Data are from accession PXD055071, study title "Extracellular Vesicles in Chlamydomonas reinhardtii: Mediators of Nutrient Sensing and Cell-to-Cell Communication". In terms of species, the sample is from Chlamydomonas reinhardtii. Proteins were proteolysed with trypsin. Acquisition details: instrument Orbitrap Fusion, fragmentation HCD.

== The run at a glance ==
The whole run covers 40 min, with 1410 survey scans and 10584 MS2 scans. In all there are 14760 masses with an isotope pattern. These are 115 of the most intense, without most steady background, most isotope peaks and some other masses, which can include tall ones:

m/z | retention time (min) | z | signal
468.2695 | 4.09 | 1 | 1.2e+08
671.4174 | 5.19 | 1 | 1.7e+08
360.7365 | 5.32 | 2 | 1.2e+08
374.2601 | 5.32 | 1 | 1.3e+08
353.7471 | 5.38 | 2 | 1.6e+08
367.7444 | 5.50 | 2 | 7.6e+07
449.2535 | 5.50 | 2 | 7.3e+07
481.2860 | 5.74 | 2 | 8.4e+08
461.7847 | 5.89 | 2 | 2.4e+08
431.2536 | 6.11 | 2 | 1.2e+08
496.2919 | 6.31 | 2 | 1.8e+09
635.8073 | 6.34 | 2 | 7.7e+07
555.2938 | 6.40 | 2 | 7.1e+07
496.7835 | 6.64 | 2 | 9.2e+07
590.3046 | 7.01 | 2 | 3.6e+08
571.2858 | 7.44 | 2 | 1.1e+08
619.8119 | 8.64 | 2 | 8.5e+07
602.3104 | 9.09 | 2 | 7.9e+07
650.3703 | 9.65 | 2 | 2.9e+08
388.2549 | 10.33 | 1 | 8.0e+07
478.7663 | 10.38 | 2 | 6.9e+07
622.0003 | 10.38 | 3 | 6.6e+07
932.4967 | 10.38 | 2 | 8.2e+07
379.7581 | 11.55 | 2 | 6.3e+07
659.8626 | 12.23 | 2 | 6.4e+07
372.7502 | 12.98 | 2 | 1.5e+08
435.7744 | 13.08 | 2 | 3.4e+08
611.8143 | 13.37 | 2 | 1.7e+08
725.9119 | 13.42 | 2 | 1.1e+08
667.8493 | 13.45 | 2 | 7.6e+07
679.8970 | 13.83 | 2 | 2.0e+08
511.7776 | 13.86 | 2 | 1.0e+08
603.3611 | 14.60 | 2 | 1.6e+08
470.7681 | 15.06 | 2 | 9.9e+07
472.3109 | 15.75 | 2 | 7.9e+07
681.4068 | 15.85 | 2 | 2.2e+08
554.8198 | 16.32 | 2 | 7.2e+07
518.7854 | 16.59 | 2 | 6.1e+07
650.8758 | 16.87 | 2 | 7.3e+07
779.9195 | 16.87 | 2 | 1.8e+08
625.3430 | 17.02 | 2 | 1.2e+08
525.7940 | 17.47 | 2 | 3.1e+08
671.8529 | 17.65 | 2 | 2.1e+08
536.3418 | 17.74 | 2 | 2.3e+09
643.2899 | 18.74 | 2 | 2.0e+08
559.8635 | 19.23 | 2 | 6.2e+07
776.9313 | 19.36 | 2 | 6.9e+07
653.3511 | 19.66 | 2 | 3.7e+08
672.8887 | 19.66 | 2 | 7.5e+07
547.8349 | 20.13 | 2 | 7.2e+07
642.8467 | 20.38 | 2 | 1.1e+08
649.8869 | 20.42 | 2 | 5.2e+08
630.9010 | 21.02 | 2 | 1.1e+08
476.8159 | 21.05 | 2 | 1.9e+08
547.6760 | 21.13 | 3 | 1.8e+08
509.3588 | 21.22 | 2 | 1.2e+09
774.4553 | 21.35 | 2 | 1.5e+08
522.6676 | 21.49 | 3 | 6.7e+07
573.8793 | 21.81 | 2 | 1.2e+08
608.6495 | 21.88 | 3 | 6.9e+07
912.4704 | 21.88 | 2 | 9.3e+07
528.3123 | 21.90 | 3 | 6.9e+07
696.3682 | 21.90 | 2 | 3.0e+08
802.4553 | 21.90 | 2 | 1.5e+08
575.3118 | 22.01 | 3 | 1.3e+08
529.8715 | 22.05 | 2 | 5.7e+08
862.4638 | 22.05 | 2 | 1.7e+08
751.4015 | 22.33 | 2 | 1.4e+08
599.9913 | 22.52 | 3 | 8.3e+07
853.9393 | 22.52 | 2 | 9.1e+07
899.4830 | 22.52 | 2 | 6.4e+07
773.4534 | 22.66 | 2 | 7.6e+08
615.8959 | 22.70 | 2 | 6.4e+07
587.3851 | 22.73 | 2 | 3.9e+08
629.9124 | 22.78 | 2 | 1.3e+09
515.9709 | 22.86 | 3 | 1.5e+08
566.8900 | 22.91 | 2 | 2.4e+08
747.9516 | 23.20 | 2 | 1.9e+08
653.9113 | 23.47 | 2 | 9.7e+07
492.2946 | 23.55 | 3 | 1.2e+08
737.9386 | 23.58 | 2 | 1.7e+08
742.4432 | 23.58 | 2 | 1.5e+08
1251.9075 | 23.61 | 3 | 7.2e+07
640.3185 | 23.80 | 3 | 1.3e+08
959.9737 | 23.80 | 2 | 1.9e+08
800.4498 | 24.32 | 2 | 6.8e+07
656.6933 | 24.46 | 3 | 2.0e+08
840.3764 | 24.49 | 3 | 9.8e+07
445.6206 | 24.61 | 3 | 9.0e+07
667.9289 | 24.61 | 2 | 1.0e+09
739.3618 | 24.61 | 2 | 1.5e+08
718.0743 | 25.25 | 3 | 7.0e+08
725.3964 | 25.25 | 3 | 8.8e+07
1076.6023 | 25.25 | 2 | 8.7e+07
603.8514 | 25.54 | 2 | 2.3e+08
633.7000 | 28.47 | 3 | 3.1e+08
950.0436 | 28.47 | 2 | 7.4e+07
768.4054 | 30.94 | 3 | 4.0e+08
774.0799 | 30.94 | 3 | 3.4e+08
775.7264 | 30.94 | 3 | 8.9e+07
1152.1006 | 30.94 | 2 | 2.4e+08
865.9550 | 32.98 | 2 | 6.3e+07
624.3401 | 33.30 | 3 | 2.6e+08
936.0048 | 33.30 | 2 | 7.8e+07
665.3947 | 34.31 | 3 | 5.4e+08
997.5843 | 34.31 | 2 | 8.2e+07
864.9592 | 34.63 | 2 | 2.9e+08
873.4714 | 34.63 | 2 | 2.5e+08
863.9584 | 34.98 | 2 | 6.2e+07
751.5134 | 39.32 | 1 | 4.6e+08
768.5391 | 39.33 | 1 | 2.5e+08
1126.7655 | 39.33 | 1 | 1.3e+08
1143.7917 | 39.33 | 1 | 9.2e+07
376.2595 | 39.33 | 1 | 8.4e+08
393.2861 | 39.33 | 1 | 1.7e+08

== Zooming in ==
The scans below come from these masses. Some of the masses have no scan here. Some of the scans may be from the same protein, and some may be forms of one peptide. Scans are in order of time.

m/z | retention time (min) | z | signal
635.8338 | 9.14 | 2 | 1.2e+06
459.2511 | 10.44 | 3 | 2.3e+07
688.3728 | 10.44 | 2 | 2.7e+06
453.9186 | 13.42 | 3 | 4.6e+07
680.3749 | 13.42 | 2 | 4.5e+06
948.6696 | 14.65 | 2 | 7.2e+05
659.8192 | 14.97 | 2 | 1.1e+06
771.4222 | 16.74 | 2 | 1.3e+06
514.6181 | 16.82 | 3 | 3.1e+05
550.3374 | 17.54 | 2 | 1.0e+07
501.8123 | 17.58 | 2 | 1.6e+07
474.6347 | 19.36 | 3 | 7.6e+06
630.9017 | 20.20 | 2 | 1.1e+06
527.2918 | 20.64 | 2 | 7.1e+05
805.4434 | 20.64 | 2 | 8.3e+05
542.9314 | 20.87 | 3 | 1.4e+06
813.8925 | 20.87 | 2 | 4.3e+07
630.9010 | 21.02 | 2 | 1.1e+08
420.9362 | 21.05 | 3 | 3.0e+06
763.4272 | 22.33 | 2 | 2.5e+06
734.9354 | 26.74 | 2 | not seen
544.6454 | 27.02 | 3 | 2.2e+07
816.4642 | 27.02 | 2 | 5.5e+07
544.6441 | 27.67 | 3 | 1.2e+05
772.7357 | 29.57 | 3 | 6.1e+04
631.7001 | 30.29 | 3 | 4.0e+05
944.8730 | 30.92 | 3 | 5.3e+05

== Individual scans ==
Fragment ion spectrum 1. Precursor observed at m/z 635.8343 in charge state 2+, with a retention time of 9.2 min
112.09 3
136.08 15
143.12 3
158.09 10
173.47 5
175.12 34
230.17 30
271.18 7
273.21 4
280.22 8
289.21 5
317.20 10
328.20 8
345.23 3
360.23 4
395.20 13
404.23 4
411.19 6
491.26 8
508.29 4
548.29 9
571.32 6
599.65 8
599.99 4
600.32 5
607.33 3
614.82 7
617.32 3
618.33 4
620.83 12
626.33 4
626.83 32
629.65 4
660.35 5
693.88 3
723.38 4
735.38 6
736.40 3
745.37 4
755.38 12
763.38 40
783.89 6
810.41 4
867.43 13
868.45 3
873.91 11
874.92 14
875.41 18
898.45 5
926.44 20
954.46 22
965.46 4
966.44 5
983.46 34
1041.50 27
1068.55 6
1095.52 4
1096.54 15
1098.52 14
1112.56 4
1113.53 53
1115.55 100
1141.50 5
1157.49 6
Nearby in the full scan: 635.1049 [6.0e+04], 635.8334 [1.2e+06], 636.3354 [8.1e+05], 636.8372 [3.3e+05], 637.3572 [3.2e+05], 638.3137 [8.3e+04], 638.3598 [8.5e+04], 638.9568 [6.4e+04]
Labelled peaks: y(1) at 175.12 | y(3) at 345.23 | y(4) at 508.29 | y(6) at 723.38 | y(7) at 810.41 | y(8) at 867.43 | y(9) at 954.46 | b(1) at 317.20 | b(2) at 404.23 | b(4) at 548.29 | b(6) at 763.38 | b(7) at 926.44 | b(8) at 983.46 | b(9) at 1096.54 | y(1)-NH3 at 158.09 | y(2)-NH3 at 271.18 | y(3)-NH3 at 328.20 | y(4)-NH3 at 491.26 | b(5)-H2O at 617.32 | b(6)-H2O at 745.37 | b(8)-H2O at 965.46 | b(8)-NH3 at 966.44 | a(1) at 289.21 | a(6) at 735.38 | a(7) at 898.45 | a(9) at 1068.55 | precursor-H2O 2+ at 626.83 | immonium R-NH3 at 112.09 | immonium Y at 136.08 | tag ion at 230.17
Candidate peptides:
1) [+229.1629]-SSGSSQYGLR	0.99

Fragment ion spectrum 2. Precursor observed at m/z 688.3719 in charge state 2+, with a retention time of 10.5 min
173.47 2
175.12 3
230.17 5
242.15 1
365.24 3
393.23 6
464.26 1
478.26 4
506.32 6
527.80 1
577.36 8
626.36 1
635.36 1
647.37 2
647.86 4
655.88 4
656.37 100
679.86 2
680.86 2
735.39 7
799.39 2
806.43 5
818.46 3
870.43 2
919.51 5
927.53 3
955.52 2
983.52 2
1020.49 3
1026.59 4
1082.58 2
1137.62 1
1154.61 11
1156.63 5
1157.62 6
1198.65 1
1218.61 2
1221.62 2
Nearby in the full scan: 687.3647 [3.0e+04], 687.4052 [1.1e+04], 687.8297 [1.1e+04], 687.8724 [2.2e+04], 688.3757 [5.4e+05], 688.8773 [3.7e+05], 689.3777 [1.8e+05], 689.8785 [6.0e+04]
Labelled peaks: y(1) at 175.12 | y(7) at 799.39 | y(8) at 870.43 | y(9) at 983.52 | b(1) at 393.23 | b(2) at 506.32 | b(3) at 577.36 | b(6) at 818.46 | b(7) at 955.52 | b(7) 2+ at 478.26 | b(8) 2+ at 527.80 | y(7)-CH4SO at 735.39 | y(8)-CH4SO at 806.43 | y(9)-CH4SO at 919.51 | a(1) at 365.24 | a(7) at 927.53 | precursor-CH4SO 2+ at 656.37 | precursor-NH3 2+ at 679.86 | tag ion at 230.17
Candidate peptides:
1) [+229.1629]-YLAPGSHVM[+15.9949]R	0.99

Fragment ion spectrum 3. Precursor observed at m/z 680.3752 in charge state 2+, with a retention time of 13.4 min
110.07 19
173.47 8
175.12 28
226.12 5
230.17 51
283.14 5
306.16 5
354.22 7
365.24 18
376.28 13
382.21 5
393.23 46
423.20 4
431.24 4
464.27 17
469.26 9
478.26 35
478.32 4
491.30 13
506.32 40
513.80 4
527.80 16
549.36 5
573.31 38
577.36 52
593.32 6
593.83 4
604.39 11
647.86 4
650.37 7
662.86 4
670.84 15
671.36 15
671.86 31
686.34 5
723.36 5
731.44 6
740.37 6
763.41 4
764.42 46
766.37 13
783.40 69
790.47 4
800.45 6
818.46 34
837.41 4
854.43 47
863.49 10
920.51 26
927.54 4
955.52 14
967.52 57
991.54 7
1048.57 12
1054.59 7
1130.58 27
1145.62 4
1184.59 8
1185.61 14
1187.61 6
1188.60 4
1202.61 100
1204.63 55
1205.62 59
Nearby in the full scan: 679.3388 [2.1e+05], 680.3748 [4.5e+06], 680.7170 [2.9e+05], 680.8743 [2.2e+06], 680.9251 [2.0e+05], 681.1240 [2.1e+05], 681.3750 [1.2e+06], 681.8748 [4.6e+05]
Against scan 2, this peptide measures about 15.99 Da lighter. Shared peaks include scan 2's b(1), b(2), b(3), b(6), b(7), b(7) 2+, b(8) 2+ and y(1). Moved by the same mass: that scan's y(7) to 783.40, y(8) to 854.43, y(9) to 967.52.
Labelled peaks: y(1) at 175.12 | y(2) at 306.16 | y(6) at 686.34 | y(7) at 783.40 | y(8) at 854.43 | y(9) at 967.52 | b(1) at 393.23 | b(2) at 506.32 | b(3) at 577.36 | b(5) at 731.44 | b(6) at 818.46 | b(7) at 955.52 | b(7) 2+ at 478.26 | b(8) at 1054.59 | b(8) 2+ at 527.80 | b(9) 2+ at 593.32 | y(7)-NH3 at 766.37 | y(8)-NH3 at 837.41 | b(6)-H2O at 800.45 | b(7)-H2O 2+ at 469.26 | a(1) at 365.24 | a(2) at 478.32 | a(3) at 549.36 | a(6) at 790.47 | precursor-H2O 2+ at 671.36 | precursor-NH3 2+ at 671.86 | internal-APG at 226.12 | immonium H at 110.07 | tag ion at 230.17
Candidate peptides:
1) [+229.1629]-YLAPGSHVMR	0.99

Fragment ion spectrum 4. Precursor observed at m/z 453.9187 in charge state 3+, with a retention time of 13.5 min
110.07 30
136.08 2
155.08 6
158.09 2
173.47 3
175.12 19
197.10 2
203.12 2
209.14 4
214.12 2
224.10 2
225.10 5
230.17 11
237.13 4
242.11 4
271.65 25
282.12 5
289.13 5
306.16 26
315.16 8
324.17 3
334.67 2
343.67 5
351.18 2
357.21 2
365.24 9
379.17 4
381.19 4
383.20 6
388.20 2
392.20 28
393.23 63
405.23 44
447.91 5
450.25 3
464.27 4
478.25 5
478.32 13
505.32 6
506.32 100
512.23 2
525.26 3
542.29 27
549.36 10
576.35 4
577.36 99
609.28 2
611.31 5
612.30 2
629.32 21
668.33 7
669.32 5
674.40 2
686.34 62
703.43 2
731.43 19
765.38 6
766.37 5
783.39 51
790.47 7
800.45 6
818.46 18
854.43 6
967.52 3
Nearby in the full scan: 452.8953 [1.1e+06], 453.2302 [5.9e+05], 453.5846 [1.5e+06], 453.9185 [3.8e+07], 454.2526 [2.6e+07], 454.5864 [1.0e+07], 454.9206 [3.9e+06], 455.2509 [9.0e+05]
Same neutral mass as scan 3, in a different charge state and at about the same time. The peaks in common include scan 3's b(5), b(6), y(1), y(2), y(6), y(7), y(8) and y(9).
Labelled peaks: y(1) at 175.12 | y(2) at 306.16 | y(3) at 405.23 | y(3) 2+ at 203.12 | y(4) at 542.29 | y(4) 2+ at 271.65 | y(5) at 629.32 | y(5) 2+ at 315.16 | y(6) at 686.34 | y(6) 2+ at 343.67 | y(7) at 783.39 | y(7) 2+ at 392.20 | y(8) at 854.43 | y(9) at 967.52 | b(1) at 393.23 | b(2) at 506.32 | b(3) at 577.36 | b(4) at 674.40 | b(5) at 731.43 | b(6) at 818.46 | y(1)-NH3 at 158.09 | y(2)-NH3 at 289.13 | y(3)-NH3 at 388.20 | y(4)-NH3 at 525.26 | y(5)-H2O at 611.31 | y(5)-NH3 at 612.30 | y(6)-H2O at 668.33 | y(6)-NH3 at 669.32 | y(6)-H2O 2+ at 334.67 | y(7)-H2O at 765.38 | y(7)-NH3 at 766.37 | y(7)-H2O 2+ at 383.20 | b(6)-H2O at 800.45 | a(1) at 365.24 | a(2) at 478.32 | a(3) at 549.36 | a(5) at 703.43 | a(6) at 790.47 | precursor-H2O 3+ at 447.91 | internal-PG at 155.08 | internal-SH-CO at 197.10 | internal-HV-CO at 209.14 | internal-PGS-H2O at 224.10 | internal-SH at 225.10 | internal-HV at 237.13 | internal-PGS at 242.11 | internal-GSH at 282.12 | internal-SHV at 324.17 | internal-PGSH at 379.17 | internal-GSHV at 381.19 | internal-PGSHVM at 609.28 | immonium H at 110.07 | immonium Y at 136.08 | tag ion at 230.17
Candidate peptides:
1) [+229.1629]-YLAPGSHVMR	0.99

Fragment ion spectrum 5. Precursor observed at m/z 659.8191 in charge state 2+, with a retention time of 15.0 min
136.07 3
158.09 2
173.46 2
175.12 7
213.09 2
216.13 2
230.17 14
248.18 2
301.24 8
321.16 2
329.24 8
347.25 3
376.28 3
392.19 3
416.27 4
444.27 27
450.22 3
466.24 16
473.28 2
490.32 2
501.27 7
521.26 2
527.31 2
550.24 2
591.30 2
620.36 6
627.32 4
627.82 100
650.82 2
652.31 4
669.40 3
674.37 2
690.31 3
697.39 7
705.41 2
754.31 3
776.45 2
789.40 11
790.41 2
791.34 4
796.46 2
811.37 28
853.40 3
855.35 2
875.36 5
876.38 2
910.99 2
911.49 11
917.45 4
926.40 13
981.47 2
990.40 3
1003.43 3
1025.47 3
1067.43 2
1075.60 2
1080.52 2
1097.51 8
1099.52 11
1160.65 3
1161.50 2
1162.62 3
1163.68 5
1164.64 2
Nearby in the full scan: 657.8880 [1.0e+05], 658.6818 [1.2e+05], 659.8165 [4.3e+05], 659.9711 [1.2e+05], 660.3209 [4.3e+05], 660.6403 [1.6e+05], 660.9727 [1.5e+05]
Labelled peaks: y(1) at 175.12 | y(3) at 466.24 | y(7) at 990.40 | b(1) at 329.24 | b(2) at 444.27 | b(3) at 591.30 | b(5) at 853.40 | y(1)-NH3 at 158.09 | y(2)-NH3 at 321.16 | y(6)-CH4SO at 811.37 | y(7)-CH4SO at 926.40 | b(3)-CH4SO at 527.31 | b(4)-CH4SO at 674.37 | b(5)-CH4SO at 789.40 | b(7)-CH4SO at 1080.52 | a(1) at 301.24 | a(2) at 416.27 | precursor-CH4SO 2+ at 627.82 | precursor-H2O 2+ at 650.82 | immonium Y at 136.07 | tag ion at 230.17
Candidate peptides:
1) [+229.1629]-VN[+0.9840]M[+15.9949]FDQYR	0.99

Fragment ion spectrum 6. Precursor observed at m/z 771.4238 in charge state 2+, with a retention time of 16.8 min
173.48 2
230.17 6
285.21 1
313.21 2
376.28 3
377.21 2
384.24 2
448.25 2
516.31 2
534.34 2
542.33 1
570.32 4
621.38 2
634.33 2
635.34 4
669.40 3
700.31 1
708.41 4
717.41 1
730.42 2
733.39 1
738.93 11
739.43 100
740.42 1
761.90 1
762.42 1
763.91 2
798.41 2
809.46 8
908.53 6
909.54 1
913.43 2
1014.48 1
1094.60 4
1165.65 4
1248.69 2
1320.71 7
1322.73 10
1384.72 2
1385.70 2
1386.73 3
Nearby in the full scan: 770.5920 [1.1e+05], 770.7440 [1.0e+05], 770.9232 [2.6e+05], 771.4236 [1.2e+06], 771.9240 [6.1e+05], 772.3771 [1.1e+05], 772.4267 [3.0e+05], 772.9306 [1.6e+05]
Labelled peaks: y(1) at 376.28 | y(3) at 534.34 | y(4) at 621.38 | y(5) at 708.41 | y(6) at 809.46 | y(7) at 908.53 | y(8) at 1094.60 | y(9) at 1165.65 | b(1) at 377.21 | b(2) at 448.25 | b(3) at 634.33 | b(4) at 733.39 | b(2)-CH4SO at 384.24 | b(3)-CH4SO at 570.32 | b(4)-CH4SO at 669.40 | precursor-CH4SO 2+ at 739.43 | precursor-H2O 2+ at 762.42 | tag ion at 230.17
Candidate peptides:
1) [+229.1629]-M[+15.9949]AWVTSSSAK[+229.1629]	0.99

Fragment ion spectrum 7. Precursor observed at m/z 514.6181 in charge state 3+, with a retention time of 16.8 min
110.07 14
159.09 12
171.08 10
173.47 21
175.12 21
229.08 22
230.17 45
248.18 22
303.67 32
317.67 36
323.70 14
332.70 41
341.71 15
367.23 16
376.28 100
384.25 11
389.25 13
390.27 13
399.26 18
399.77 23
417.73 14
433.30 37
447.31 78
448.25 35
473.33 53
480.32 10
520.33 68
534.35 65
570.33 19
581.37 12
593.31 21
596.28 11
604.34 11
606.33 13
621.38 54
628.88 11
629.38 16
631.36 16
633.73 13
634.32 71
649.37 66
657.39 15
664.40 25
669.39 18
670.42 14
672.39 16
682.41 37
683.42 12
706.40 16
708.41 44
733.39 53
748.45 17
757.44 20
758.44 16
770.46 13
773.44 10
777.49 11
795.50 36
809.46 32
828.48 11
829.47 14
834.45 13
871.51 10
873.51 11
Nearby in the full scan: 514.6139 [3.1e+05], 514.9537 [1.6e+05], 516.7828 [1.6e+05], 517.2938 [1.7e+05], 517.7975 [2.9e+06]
Same neutral mass as scan 6, at another charge and at about the same time. The peaks in common include that scan's b(2), b(3), b(4), y(1), y(3), y(4), y(5) and y(6).
Labelled peaks: y(1) at 376.28 | y(2) at 447.31 | y(3) at 534.35 | y(4) at 621.38 | y(5) at 708.41 | y(6) at 809.46 | b(2) at 448.25 | b(3) at 634.32 | b(4) at 733.39 | b(5) at 834.45 | b(3)-CH4SO at 570.33 | a(3) at 606.33 | immonium W at 159.09 | tag ion at 230.17
Candidate peptides:
1) [+229.1629]-M[+15.9949]AWVTSSSAK[+229.1629]	0.99

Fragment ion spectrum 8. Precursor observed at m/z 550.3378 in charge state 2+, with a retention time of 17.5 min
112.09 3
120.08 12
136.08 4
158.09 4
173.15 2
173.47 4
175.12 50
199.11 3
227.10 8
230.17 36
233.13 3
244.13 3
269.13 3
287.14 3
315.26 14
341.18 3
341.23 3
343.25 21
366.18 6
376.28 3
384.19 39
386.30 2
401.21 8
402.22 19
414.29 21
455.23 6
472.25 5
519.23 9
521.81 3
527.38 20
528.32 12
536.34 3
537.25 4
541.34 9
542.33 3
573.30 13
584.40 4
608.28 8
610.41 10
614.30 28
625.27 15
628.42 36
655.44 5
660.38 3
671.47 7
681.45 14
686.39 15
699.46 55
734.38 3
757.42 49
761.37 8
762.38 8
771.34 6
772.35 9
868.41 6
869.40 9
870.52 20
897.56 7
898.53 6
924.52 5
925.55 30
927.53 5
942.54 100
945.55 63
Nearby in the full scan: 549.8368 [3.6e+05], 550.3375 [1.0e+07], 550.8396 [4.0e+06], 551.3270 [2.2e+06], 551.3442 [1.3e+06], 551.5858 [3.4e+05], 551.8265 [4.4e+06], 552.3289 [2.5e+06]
Labelled peaks: y(1) at 175.12 | y(3) at 401.21 | y(4) at 472.25 | y(5) at 573.30 | y(6) at 686.39 | y(7) at 757.42 | b(1) at 343.25 | b(2) at 414.29 | b(3) at 527.38 | b(4) at 628.42 | b(5) at 699.46 | b(7) at 925.55 | y(1)-NH3 at 158.09 | y(2)-NH3 at 287.14 | y(3)-NH3 at 384.19 | y(4)-NH3 at 455.23 | b(4)-H2O at 610.41 | b(5)-H2O at 681.45 | a(1) at 315.26 | a(2) at 386.30 | a(5) at 671.47 | a(7) at 897.56 | precursor-H2O 2+ at 541.34 | internal-PE-CO at 199.11 | internal-PE at 227.10 | immonium R-NH3 at 112.09 | tag ion at 230.17
Candidate peptides:
1) [+229.1629]-LALTAPER	0.99

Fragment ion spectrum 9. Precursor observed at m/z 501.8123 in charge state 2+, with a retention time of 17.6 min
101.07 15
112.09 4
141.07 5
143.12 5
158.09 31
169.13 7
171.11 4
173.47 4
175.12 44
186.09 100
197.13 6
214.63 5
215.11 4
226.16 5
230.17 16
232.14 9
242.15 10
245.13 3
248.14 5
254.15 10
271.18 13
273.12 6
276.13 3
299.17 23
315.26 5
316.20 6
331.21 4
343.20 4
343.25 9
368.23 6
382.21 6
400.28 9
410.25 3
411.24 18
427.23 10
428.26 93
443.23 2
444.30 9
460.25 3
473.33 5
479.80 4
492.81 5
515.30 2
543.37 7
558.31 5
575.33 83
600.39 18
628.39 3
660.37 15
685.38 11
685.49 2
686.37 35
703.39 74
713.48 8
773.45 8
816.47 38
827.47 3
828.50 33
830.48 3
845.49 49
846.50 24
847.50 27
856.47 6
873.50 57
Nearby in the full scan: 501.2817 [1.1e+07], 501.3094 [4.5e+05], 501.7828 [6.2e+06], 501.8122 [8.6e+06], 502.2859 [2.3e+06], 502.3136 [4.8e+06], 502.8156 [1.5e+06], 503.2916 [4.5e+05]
Labelled peaks: y(1) at 175.12 | y(4) at 460.25 | y(6) at 660.37 | b(1) at 343.25 | b(2) at 444.30 | b(3) at 543.37 | b(4) at 600.39 | b(5) at 713.48 | b(6) at 828.50 | y(1)-NH3 at 158.09 | y(2)-NH3 at 273.12 | y(4)-NH3 at 443.23 | a(1) at 315.26 | a(5) at 685.49 | precursor-H2O 2+ at 492.81 | immonium R-NH3 at 112.09 | tag ion at 230.17
Candidate peptides:
1) [+229.1629]-LTVGLDR	0.95

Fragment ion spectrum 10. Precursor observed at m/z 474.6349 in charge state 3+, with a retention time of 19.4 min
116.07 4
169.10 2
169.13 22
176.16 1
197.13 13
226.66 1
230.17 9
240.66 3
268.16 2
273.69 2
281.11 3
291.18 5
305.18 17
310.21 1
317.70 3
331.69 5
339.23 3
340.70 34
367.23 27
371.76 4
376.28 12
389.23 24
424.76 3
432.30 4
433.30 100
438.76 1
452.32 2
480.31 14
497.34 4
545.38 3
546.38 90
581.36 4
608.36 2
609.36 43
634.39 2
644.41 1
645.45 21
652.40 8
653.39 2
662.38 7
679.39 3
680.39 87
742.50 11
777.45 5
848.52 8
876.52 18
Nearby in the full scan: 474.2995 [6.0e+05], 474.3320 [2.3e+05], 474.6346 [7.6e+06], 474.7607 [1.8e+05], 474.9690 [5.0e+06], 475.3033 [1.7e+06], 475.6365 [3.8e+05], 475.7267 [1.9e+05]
Labelled peaks: y(1) at 376.28 | y(2) at 433.30 | y(3) at 546.38 | y(3) 2+ at 273.69 | y(4) at 645.45 | y(5) at 742.50 | y(5) 2+ at 371.76 | b(1) at 367.23 | b(2) at 480.31 | b(2) 2+ at 240.66 | b(3) at 609.36 | b(3) 2+ at 305.18 | b(4) at 680.39 | b(4) 2+ at 340.70 | b(5) at 777.45 | b(5) 2+ at 389.23 | b(6) at 876.52 | b(6) 2+ at 438.76 | b(4)-H2O at 662.38 | b(4)-H2O 2+ at 331.69 | a(1) at 339.23 | a(2) at 452.32 | a(3) at 581.36 | a(4) at 652.40 | a(6) at 848.52 | internal-AP at 169.10 | internal-PV-CO at 169.13 | internal-PV at 197.13 | internal-APV at 268.16 | internal-PVI at 310.21 | tag ion at 230.17
Candidate peptides:
1) [+229.1629]-HLEAPVIGK[+229.1629]	0.99

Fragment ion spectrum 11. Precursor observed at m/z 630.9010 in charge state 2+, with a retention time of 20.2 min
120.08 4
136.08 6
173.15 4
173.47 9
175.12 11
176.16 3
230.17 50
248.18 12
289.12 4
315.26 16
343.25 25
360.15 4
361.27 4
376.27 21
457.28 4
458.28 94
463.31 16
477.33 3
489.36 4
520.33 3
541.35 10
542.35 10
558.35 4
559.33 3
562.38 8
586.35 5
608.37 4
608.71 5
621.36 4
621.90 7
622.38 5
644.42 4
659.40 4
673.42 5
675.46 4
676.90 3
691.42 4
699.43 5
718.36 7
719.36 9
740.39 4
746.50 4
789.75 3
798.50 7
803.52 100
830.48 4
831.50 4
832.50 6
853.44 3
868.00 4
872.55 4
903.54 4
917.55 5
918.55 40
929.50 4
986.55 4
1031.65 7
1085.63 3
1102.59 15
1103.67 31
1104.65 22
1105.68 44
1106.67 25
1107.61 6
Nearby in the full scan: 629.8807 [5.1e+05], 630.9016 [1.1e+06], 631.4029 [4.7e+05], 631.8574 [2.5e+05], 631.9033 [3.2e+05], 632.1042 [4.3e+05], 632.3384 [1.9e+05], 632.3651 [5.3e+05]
Labelled peaks: y(1) at 376.27 | y(2) at 463.31 | y(3) at 562.38 | y(4) at 675.46 | y(5) at 746.50 | y(6) at 803.52 | y(7) at 918.55 | b(1) at 343.25 | b(2) at 458.28 | b(5) at 699.43 | b(6) at 798.50 | a(1) at 315.26 | precursor-H2O 2+ at 621.90 | precursor-NH3 2+ at 622.38 | tag ion at 230.17
Candidate peptides:
1) [+229.1629]-IDGALVSK[+229.1629]	0.99

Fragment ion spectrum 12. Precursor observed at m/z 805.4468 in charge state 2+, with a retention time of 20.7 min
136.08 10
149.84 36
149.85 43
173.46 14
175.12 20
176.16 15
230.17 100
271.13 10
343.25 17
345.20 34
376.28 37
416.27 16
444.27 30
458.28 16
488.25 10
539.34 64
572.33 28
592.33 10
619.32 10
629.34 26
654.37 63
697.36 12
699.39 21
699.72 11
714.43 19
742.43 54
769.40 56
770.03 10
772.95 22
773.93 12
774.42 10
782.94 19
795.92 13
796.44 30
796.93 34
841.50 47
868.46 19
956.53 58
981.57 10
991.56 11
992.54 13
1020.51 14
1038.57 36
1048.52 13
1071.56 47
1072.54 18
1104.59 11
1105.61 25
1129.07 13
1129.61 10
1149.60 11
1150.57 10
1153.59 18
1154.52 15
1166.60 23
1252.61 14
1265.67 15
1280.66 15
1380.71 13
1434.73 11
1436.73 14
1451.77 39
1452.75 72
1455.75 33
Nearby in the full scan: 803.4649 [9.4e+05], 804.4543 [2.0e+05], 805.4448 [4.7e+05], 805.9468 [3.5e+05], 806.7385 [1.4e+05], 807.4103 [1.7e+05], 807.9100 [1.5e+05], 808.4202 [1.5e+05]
Labelled peaks: y(1) at 376.28 | y(2) at 539.34 | y(3) at 654.37 | y(4) at 769.40 | y(5) at 868.46 | y(7) at 1038.57 | b(1) at 345.20 | b(2) at 444.27 | b(3) at 572.33 | b(4) at 629.34 | b(5) at 742.43 | b(6) at 841.50 | b(7) at 956.53 | b(8) at 1071.56 | y(8)-NH3 at 1149.60 | a(2) at 416.27 | a(5) at 714.43 | precursor-H2O 2+ at 796.44 | precursor-NH3 2+ at 796.93 | immonium Y at 136.08 | tag ion at 230.17
Candidate peptides:
1) [+229.1629]-DVQGLVN[+0.9840]DYK[+229.1629]	0.99

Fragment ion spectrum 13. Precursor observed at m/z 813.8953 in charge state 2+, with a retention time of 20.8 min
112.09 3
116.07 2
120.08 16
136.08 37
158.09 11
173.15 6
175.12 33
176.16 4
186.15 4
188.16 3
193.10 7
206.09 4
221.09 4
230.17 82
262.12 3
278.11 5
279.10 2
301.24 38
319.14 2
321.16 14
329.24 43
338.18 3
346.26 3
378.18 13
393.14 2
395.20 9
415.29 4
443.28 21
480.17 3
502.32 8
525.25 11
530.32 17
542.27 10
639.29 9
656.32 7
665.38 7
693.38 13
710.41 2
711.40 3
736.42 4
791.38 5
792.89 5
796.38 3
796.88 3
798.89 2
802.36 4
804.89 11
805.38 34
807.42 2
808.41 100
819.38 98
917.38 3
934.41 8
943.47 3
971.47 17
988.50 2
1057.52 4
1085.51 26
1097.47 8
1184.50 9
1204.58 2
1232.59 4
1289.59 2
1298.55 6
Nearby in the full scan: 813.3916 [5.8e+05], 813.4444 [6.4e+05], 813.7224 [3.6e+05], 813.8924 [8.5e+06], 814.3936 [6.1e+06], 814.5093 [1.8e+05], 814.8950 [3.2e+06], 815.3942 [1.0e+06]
Labelled peaks: y(1) at 175.12 | y(2) at 338.18 | y(3) at 395.20 | y(4) at 542.27 | y(5) at 656.32 | y(6) at 819.38 | y(7) at 934.41 | y(8) at 1097.47 | y(9) at 1184.50 | y(10) at 1298.55 | b(1) at 329.24 | b(2) at 443.28 | b(3) at 530.32 | b(4) at 693.38 | b(5) at 808.41 | b(6) at 971.47 | b(7) at 1085.51 | b(8) at 1232.59 | y(1)-NH3 at 158.09 | y(2)-NH3 at 321.16 | y(3)-NH3 at 378.18 | y(4)-NH3 at 525.25 | y(5)-NH3 at 639.29 | y(6)-NH3 at 802.36 | y(7)-NH3 at 917.38 | b(5)-NH3 at 791.38 | a(1) at 301.24 | a(2) at 415.29 | a(3) at 502.32 | a(4) at 665.38 | a(6) at 943.47 | a(7) at 1057.52 | a(8) at 1204.58 | precursor-H2O 2+ at 804.89 | precursor-NH3 2+ at 805.38 | internal-GY-CO at 193.10 | internal-GY at 221.09 | internal-NF at 262.12 | internal-YN at 278.11 | internal-YD at 279.10 | internal-NFG at 319.14 | internal-DYN at 393.14 | internal-NSYD at 480.17 | immonium R-NH3 at 112.09 | immonium F at 120.08 | immonium Y at 136.08 | tag ion at 230.17
Candidate peptides:
1) [+229.1629]-VNSYDYNFGYR	0.99

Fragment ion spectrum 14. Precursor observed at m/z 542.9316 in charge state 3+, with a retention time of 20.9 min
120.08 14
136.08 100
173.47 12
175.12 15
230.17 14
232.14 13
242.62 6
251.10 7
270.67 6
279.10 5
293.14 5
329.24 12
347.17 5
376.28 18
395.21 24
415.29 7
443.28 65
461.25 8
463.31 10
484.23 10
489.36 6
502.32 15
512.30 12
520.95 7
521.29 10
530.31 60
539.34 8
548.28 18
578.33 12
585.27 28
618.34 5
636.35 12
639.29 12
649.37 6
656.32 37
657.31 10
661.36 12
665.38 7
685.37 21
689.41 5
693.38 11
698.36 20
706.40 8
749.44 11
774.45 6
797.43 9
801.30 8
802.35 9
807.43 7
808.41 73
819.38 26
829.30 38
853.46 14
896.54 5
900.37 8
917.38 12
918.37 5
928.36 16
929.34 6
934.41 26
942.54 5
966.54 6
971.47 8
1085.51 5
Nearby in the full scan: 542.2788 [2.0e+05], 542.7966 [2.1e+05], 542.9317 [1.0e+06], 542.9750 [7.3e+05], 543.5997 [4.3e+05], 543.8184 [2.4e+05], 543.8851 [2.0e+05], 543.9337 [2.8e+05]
The same neutral mass as scan 13, in a different charge state and at about the same time. Recurring here: that scan's b(5), b(6), b(7), y(1), y(3), y(5), y(6) and y(7).
Labelled peaks: y(1) at 175.12 | y(3) at 395.21 | y(5) at 656.32 | y(6) at 819.38 | y(7) at 934.41 | b(1) at 329.24 | b(2) at 443.28 | b(3) at 530.31 | b(4) at 693.38 | b(5) at 808.41 | b(6) at 971.47 | b(7) at 1085.51 | y(5)-NH3 at 639.29 | y(6)-NH3 at 802.35 | y(7)-NH3 at 917.38 | b(3)-H2O at 512.30 | a(2) at 415.29 | a(3) at 502.32 | a(4) at 665.38 | internal-SY at 251.10 | internal-YD at 279.10 | immonium F at 120.08 | immonium Y at 136.08 | tag ion at 230.17
Candidate peptides:
1) [+229.1629]-VNSYDYNFGYR	0.99

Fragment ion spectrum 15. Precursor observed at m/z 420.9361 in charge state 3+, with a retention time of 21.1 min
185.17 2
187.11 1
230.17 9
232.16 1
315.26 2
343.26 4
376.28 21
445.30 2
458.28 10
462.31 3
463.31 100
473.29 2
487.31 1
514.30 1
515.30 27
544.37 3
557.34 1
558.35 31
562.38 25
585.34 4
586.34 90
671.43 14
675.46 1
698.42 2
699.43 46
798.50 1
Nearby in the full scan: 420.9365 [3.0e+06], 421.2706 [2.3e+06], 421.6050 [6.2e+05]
Same neutral mass as scan 11, in a different charge state. Recurring here: scan 11's b(1), b(2), b(5), b(6), y(1), y(2), y(3) and y(4).
Labelled peaks: y(1) at 376.28 | y(2) at 463.31 | y(2) 2+ at 232.16 | y(3) at 562.38 | y(4) at 675.46 | b(1) at 343.26 | b(2) at 458.28 | b(3) at 515.30 | b(4) at 586.34 | b(5) at 699.43 | b(6) at 798.50 | y(2)-H2O at 445.30 | y(3)-H2O at 544.37 | a(1) at 315.26 | a(3) at 487.31 | a(4) at 558.35 | a(5) at 671.43 | internal-VS at 187.11 | tag ion at 230.17
Candidate peptides:
1) [+229.1629]-IDGALVSK[+229.1629]	0.99

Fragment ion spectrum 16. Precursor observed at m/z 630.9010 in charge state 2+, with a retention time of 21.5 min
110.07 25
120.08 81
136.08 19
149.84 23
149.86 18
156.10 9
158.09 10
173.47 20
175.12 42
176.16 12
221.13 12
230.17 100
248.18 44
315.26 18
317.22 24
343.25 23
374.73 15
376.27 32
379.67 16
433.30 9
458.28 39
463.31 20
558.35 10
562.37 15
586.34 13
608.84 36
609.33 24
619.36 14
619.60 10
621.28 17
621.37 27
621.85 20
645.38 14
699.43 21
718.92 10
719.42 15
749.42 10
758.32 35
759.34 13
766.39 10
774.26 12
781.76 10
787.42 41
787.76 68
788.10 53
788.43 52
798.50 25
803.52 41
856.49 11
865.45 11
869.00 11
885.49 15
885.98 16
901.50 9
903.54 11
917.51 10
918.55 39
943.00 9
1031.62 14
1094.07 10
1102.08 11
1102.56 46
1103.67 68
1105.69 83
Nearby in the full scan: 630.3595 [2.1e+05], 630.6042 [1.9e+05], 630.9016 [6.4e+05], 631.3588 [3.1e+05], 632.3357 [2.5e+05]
Same precursor as scan 11. Shared peaks include that scan's b(2), b(5), b(6), y(1), y(2), y(3), y(6) and y(7).
Labelled peaks: y(1) at 376.27 | y(2) at 463.31 | y(3) at 562.37 | y(6) at 803.52 | y(7) at 918.55 | b(1) at 343.25 | b(2) at 458.28 | b(4) at 586.34 | b(5) at 699.43 | b(6) at 798.50 | a(1) at 315.26 | a(4) at 558.35 | tag ion at 230.17
Candidate peptides:
1) [+229.1629]-IDGALVSK[+229.1629]	0.99

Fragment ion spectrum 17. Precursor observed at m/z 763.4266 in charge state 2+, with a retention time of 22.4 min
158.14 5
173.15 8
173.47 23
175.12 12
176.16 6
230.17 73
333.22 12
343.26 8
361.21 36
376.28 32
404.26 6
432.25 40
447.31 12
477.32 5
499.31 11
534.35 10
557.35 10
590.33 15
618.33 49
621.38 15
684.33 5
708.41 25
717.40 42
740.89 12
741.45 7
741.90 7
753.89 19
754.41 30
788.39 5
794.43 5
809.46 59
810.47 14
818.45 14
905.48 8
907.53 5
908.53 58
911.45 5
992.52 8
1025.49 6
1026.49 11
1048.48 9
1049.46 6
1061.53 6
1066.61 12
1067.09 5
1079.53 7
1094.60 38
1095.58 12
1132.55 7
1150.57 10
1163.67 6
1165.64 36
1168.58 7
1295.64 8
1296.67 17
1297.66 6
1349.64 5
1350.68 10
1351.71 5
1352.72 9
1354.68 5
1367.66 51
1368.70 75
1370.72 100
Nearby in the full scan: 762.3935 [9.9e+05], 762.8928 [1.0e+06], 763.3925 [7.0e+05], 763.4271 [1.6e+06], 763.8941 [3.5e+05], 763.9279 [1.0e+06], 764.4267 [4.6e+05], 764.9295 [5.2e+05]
Relative to scan 7, this peptide measures about 15.99 Da lighter. The peaks in common include scan 7's y(1), y(2), y(3), y(4), y(5) and y(6). Shifted by that mass: that scan's b(2) to 432.25, b(3) to 618.33, b(4) to 717.40, b(5) to 818.45.
Labelled peaks: y(1) at 376.28 | y(2) at 447.31 | y(3) at 534.35 | y(4) at 621.38 | y(5) at 708.41 | y(6) at 809.46 | y(7) at 908.53 | y(8) at 1094.60 | y(9) at 1165.64 | b(1) at 361.21 | b(2) at 432.25 | b(3) at 618.33 | b(4) at 717.40 | b(5) at 818.45 | b(6) at 905.48 | b(7) at 992.52 | b(8) at 1079.53 | b(9) at 1150.57 | b(8)-H2O at 1061.53 | a(1) at 333.22 | a(2) at 404.26 | a(3) at 590.33 | precursor-H2O 2+ at 754.41 | tag ion at 230.17
Candidate peptides:
1) [+229.1629]-MAWVTSSSAK[+229.1629]	0.99

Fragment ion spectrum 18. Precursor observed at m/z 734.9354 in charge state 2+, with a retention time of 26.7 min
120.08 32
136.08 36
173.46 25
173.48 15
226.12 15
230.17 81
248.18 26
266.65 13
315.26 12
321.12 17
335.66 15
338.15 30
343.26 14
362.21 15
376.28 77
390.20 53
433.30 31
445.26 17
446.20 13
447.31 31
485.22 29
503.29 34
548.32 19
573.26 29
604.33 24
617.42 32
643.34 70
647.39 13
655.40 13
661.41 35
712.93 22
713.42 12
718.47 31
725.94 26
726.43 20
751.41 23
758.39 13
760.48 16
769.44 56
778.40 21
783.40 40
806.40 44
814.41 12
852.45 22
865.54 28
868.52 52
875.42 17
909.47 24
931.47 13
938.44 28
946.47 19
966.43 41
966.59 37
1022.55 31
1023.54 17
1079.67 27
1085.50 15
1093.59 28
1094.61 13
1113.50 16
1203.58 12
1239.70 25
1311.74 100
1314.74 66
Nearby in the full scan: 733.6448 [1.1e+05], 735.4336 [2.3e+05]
Labelled peaks: y(1) at 376.28 | y(2) at 447.31 | y(4) at 617.42 | y(5) at 718.47 | y(6) at 865.54 | y(7) at 966.59 | y(8) at 1079.67 | b(1) at 390.20 | b(2) at 503.29 | b(3) at 604.33 | b(4) at 751.41 | b(5) at 852.45 | b(6) at 909.47 | b(7) at 1022.55 | b(8) at 1093.59 | a(1) at 362.21 | precursor-H2O 2+ at 725.94 | precursor-NH3 2+ at 726.43 | immonium F at 120.08 | tag ion at 230.17
Candidate peptides:
1) [+229.1629]-C[+57.0215]ITFTGIAK[+229.1629]	0.99

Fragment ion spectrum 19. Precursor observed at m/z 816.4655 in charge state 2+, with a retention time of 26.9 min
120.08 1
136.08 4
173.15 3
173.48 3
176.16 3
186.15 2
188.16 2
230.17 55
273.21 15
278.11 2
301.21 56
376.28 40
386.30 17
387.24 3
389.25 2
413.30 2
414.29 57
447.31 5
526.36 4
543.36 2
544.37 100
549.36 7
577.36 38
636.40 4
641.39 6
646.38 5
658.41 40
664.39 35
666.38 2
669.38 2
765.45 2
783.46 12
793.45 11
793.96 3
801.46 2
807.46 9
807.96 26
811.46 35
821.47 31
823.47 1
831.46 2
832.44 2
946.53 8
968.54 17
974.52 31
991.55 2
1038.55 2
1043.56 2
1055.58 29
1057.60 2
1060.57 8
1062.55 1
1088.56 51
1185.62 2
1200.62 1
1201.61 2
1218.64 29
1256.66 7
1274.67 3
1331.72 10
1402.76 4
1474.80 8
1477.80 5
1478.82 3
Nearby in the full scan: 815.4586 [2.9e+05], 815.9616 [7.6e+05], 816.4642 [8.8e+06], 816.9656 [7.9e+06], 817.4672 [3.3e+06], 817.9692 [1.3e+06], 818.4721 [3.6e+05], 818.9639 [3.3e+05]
Labelled peaks: y(1) at 376.28 | y(2) at 447.31 | y(3) at 544.37 | y(4) at 658.41 | y(5) at 821.47 | y(6) at 968.54 | y(7) at 1055.58 | y(8) at 1218.64 | y(9) at 1331.72 | b(1) at 301.21 | b(2) at 414.29 | b(3) at 577.36 | b(4) at 664.39 | b(5) at 811.46 | b(6) at 974.52 | b(7) at 1088.56 | b(8) at 1185.62 | b(9) at 1256.66 | y(3)-H2O at 526.36 | y(4)-NH3 at 641.39 | y(7)-NH3 at 1038.55 | y(8)-H2O at 1200.62 | y(8)-NH3 at 1201.61 | b(4)-H2O at 646.38 | b(5)-H2O at 793.45 | a(1) at 273.21 | a(2) at 386.30 | a(3) at 549.36 | a(4) at 636.40 | a(5) at 783.46 | a(6) at 946.53 | a(7) at 1060.57 | precursor-H2O 2+ at 807.46 | precursor-NH3 2+ at 807.96 | internal-YN at 278.11 | immonium F at 120.08 | immonium Y at 136.08 | tag ion at 230.17
Candidate peptides:
1) [+229.1629]-AIYSFYNPAK[+229.1629]	0.99

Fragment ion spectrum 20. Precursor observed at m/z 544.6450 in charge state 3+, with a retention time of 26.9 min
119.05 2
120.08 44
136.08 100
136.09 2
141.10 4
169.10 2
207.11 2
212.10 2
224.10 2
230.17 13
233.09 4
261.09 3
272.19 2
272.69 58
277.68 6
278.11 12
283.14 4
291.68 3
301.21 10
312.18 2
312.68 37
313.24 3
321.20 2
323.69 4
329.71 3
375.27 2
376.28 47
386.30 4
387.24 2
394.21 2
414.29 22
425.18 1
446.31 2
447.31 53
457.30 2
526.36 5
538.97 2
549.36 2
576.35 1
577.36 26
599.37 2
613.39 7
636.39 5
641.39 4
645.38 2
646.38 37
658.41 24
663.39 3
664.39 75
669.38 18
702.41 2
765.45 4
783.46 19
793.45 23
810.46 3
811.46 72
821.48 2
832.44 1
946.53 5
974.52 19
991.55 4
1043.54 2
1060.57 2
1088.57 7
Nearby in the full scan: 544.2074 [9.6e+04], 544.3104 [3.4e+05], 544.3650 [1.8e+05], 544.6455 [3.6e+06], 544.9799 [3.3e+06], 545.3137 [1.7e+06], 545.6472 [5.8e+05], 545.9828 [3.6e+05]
The same neutral mass as scan 19, at another charge and at about the same time. Shared peaks include scan 19's b(4), b(5), b(6), b(7), y(1), y(2), y(4) and y(5).
Labelled peaks: y(1) at 376.28 | y(2) at 447.31 | y(3) 2+ at 272.69 | y(4) at 658.41 | y(4) 2+ at 329.71 | y(5) at 821.48 | b(1) at 301.21 | b(2) at 414.29 | b(3) at 577.36 | b(4) at 664.39 | b(5) at 811.46 | b(6) at 974.52 | b(7) at 1088.57 | y(3)-H2O at 526.36 | y(4)-NH3 at 641.39 | y(4)-NH3 2+ at 321.20 | b(4)-H2O at 646.38 | b(5)-H2O at 793.45 | a(2) at 386.30 | a(3) at 549.36 | a(4) at 636.39 | a(5) at 783.46 | a(6) at 946.53 | a(7) at 1060.57 | precursor-NH3 3+ at 538.97 | internal-PA-CO at 141.10 | internal-PA at 169.10 | internal-NP at 212.10 | internal-YN at 278.11 | internal-FYN at 425.18 | immonium F at 120.08 | immonium Y at 136.08 | tag ion at 230.17
Candidate peptides:
1) [+229.1629]-AIYSFYNPAK[+229.1629]	0.99

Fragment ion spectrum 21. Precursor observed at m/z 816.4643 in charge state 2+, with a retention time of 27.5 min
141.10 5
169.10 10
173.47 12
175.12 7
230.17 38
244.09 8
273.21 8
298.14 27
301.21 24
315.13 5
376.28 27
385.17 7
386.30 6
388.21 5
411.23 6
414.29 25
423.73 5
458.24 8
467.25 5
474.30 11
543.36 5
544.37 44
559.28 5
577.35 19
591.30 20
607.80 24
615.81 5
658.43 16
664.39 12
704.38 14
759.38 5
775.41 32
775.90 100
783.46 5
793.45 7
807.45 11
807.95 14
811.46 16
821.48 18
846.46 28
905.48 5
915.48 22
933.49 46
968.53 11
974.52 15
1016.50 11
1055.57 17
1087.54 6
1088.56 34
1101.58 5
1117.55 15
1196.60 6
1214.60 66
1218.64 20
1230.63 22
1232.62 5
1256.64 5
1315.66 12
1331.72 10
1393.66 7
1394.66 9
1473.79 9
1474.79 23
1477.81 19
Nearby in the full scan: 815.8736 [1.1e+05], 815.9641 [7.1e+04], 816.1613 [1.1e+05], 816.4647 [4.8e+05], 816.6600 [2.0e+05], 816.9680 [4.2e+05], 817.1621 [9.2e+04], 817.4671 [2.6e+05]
Same neutral mass as scan 20, in a different charge state. Shared peaks include that scan's b(2), b(3), b(4), b(5), b(6), b(7), y(1) and y(5).
Labelled peaks: y(1) at 376.28 | y(3) at 544.37 | y(5) at 821.48 | y(6) at 968.53 | y(7) at 1055.57 | y(8) at 1218.64 | y(9) at 1331.72 | b(1) at 301.21 | b(2) at 414.29 | b(3) at 577.35 | b(4) at 664.39 | b(5) at 811.46 | b(6) at 974.52 | b(7) at 1088.56 | b(9) at 1256.64 | b(5)-H2O at 793.45 | a(1) at 273.21 | a(2) at 386.30 | a(5) at 783.46 | precursor-H2O 2+ at 807.45 | precursor-NH3 2+ at 807.95 | tag ion at 230.17
Candidate peptides:
1) [+229.1629]-AIYSFYNPAK[+229.1629]	0.99

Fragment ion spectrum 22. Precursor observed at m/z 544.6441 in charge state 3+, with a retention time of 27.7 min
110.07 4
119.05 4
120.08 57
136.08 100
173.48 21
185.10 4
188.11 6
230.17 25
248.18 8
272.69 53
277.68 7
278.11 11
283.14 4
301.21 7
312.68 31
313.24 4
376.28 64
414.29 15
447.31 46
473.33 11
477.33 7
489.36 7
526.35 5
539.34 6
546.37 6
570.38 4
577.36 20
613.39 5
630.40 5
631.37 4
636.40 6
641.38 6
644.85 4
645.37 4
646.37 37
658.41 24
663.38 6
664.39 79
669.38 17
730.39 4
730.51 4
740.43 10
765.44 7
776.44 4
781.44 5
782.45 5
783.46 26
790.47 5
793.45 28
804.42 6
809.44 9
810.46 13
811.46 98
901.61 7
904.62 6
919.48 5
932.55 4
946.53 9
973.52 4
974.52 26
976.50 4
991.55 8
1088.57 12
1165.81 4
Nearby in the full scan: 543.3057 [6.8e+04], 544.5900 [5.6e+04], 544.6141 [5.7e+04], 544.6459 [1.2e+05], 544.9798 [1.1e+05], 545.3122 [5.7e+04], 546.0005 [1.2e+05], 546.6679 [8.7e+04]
The same precursor as scan 20. Recurring here: that scan's b(4), b(5), b(6), b(7), y(1), y(2), y(3) 2+ and y(4).
Labelled peaks: y(1) at 376.28 | y(2) at 447.31 | y(3) 2+ at 272.69 | y(4) at 658.41 | b(1) at 301.21 | b(2) at 414.29 | b(3) at 577.36 | b(4) at 664.39 | b(5) at 811.46 | b(6) at 974.52 | b(7) at 1088.57 | y(3)-H2O at 526.35 | y(4)-NH3 at 641.38 | b(4)-H2O at 646.37 | b(5)-H2O at 793.45 | a(4) at 636.40 | a(5) at 783.46 | a(6) at 946.53 | internal-YN at 278.11 | immonium F at 120.08 | immonium Y at 136.08 | tag ion at 230.17
Candidate peptides:
1) [+229.1629]-AIYSFYNPAK[+229.1629]	0.99

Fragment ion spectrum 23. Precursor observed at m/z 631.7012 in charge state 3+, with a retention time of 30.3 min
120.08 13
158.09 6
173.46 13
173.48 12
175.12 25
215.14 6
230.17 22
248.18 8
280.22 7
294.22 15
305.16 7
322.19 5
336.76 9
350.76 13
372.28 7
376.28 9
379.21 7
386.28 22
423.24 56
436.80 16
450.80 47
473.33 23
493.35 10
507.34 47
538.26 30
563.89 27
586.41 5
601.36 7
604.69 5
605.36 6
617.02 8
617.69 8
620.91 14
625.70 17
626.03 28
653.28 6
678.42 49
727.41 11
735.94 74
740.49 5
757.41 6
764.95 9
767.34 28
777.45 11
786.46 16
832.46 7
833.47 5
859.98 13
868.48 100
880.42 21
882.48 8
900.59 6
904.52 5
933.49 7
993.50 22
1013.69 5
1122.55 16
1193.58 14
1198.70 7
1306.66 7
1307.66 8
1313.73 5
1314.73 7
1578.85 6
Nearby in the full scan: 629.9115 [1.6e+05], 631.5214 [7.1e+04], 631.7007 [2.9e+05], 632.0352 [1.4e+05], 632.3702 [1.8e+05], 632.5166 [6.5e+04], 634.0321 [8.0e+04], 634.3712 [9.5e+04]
Labelled peaks: y(1) at 175.12 | y(2) at 322.19 | y(3) at 423.24 | y(4) at 538.26 | y(5) at 653.28 | y(6) at 767.34 | y(7) at 880.42 | y(8) at 993.50 | y(9) at 1122.55 | y(10) at 1193.58 | y(11) at 1306.66 | b(1) 2+ at 294.22 | b(2) 2+ at 350.76 | b(3) 2+ at 386.28 | b(4) at 900.59 | b(4) 2+ at 450.80 | b(5) 2+ at 507.34 | b(6) 2+ at 563.89 | b(7) 2+ at 620.91 | b(8) 2+ at 678.42 | b(9) 2+ at 735.94 | b(10) 2+ at 786.46 | b(11) 2+ at 859.98 | y(1)-NH3 at 158.09 | y(2)-NH3 at 305.16 | b(9)-NH3 2+ at 727.41 | b(10)-H2O 2+ at 777.45 | precursor-H2O 3+ at 625.70 | precursor-NH3 3+ at 626.03 | immonium F at 120.08 | tag ion at 230.17 | y(11) 13C at 1307.66
Candidate peptides:
1) [+229.1629]-K[+229.1629]LAELLNDDTFR	0.99

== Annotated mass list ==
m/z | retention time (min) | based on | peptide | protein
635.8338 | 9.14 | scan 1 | [+229.1629]-SSGSSQYGLR | Uncharacterized protein (A0A2K3D081)
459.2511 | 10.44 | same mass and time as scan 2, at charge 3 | [+229.1629]-YLAPGSHVM[+15.9949]R | Hydroxyproline-rich cell wall protein (A0A2K3CSD7)
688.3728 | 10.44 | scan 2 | [+229.1629]-YLAPGSHVM[+15.9949]R | Hydroxyproline-rich cell wall protein (A0A2K3CSD7)
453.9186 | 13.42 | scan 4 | [+229.1629]-YLAPGSHVMR | Hydroxyproline-rich cell wall protein (A0A2K3CSD7)
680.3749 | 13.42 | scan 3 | [+229.1629]-YLAPGSHVMR | Hydroxyproline-rich cell wall protein (A0A2K3CSD7)
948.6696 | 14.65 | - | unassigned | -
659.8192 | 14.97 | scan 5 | [+229.1629]-VN[+0.9840]M[+15.9949]FDQYR | Uncharacterized protein (A0A2K3D081)
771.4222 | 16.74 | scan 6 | [+229.1629]-M[+15.9949]AWVTSSSAK[+229.1629] | Uncharacterized protein (A0A2K3D081)
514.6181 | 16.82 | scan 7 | [+229.1629]-M[+15.9949]AWVTSSSAK[+229.1629] | Uncharacterized protein (A0A2K3D081)
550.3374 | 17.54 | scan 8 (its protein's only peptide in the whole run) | [+229.1629]-LALTAPER | AB hydrolase-1 domain-containing protein (A0A2K3D8Q3) (rests on one peptide)
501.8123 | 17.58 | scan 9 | [+229.1629]-LTVGLDR | UDP-3-O-acyl-N-acetylglucosamine deacetylase (A0A2K3CSZ9)
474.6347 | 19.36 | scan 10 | [+229.1629]-HLEAPVIGK[+229.1629] | UDP-3-O-acyl-N-acetylglucosamine deacetylase (A0A2K3CSZ9)
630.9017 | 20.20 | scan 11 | [+229.1629]-IDGALVSK[+229.1629] | Uncharacterized protein (A0A2K3D081)
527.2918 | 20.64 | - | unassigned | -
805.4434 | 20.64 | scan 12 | [+229.1629]-DVQGLVN[+0.9840]DYK[+229.1629] | NAD-dependent epimerase/dehydratase domain-containing protein (A8IIK4)
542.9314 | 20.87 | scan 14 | [+229.1629]-VNSYDYNFGYR | Uncharacterized protein (A0A2K3D081)
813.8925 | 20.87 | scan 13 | [+229.1629]-VNSYDYNFGYR | Uncharacterized protein (A0A2K3D081)
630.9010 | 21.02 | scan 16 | [+229.1629]-IDGALVSK[+229.1629] | Uncharacterized protein (A0A2K3D081)
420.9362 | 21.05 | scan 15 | [+229.1629]-IDGALVSK[+229.1629] | Uncharacterized protein (A0A2K3D081)
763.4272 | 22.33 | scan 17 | [+229.1629]-MAWVTSSSAK[+229.1629] | Uncharacterized protein (A0A2K3D081)
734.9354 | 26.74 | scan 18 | [+229.1629]-C[+57.0215]ITFTGIAK[+229.1629] | NAD-dependent epimerase/dehydratase domain-containing protein (A8IIK4)
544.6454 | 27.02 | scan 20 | [+229.1629]-AIYSFYNPAK[+229.1629] | Hydroxyproline-rich cell wall protein (A0A2K3CSD7)
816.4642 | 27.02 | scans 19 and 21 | [+229.1629]-AIYSFYNPAK[+229.1629] | Hydroxyproline-rich cell wall protein (A0A2K3CSD7)
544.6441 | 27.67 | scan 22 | [+229.1629]-AIYSFYNPAK[+229.1629] | Hydroxyproline-rich cell wall protein (A0A2K3CSD7)
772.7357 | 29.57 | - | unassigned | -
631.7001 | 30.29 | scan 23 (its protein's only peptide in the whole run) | [+229.1629]-K[+229.1629]LAELLNDDTFR | Uncharacterized protein (A0A2K3D3K4) (rests on one peptide)
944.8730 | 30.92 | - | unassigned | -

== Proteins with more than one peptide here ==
- Scans 1, 5, 6, 7, 11, 13, 14, 15, 16 and 17: 5 peptides of Uncharacterized protein (CHLRE_13g577352v5, A0A2K3D081). These scans cover residues 93-102, 536-543, 632-642, 1258-1267 and 1335-1342 of its 1765 residues.
- Scans 2, 3, 4, 19, 20, 21 and 22: 2 peptides of Hydroxyproline-rich cell wall protein (CHLRE_16g693600v5, A0A2K3CSD7). These scans cover residues 44-53 and 176-185 of its 385 residues.
- Scans 9 and 10: 2 peptides of UDP-3-O-acyl-N-acetylglucosamine deacetylase (CHLRE_16g653350v5, A0A2K3CSZ9). These scans cover residues 385-400 of its 609 residues.
- Scans 12 and 18: 2 peptides of NAD-dependent epimerase/dehydratase domain-containing protein (CHLRE_10g440050v5, A8IIK4). These scans cover residues 253-261 and 321-330 of its 439 residues.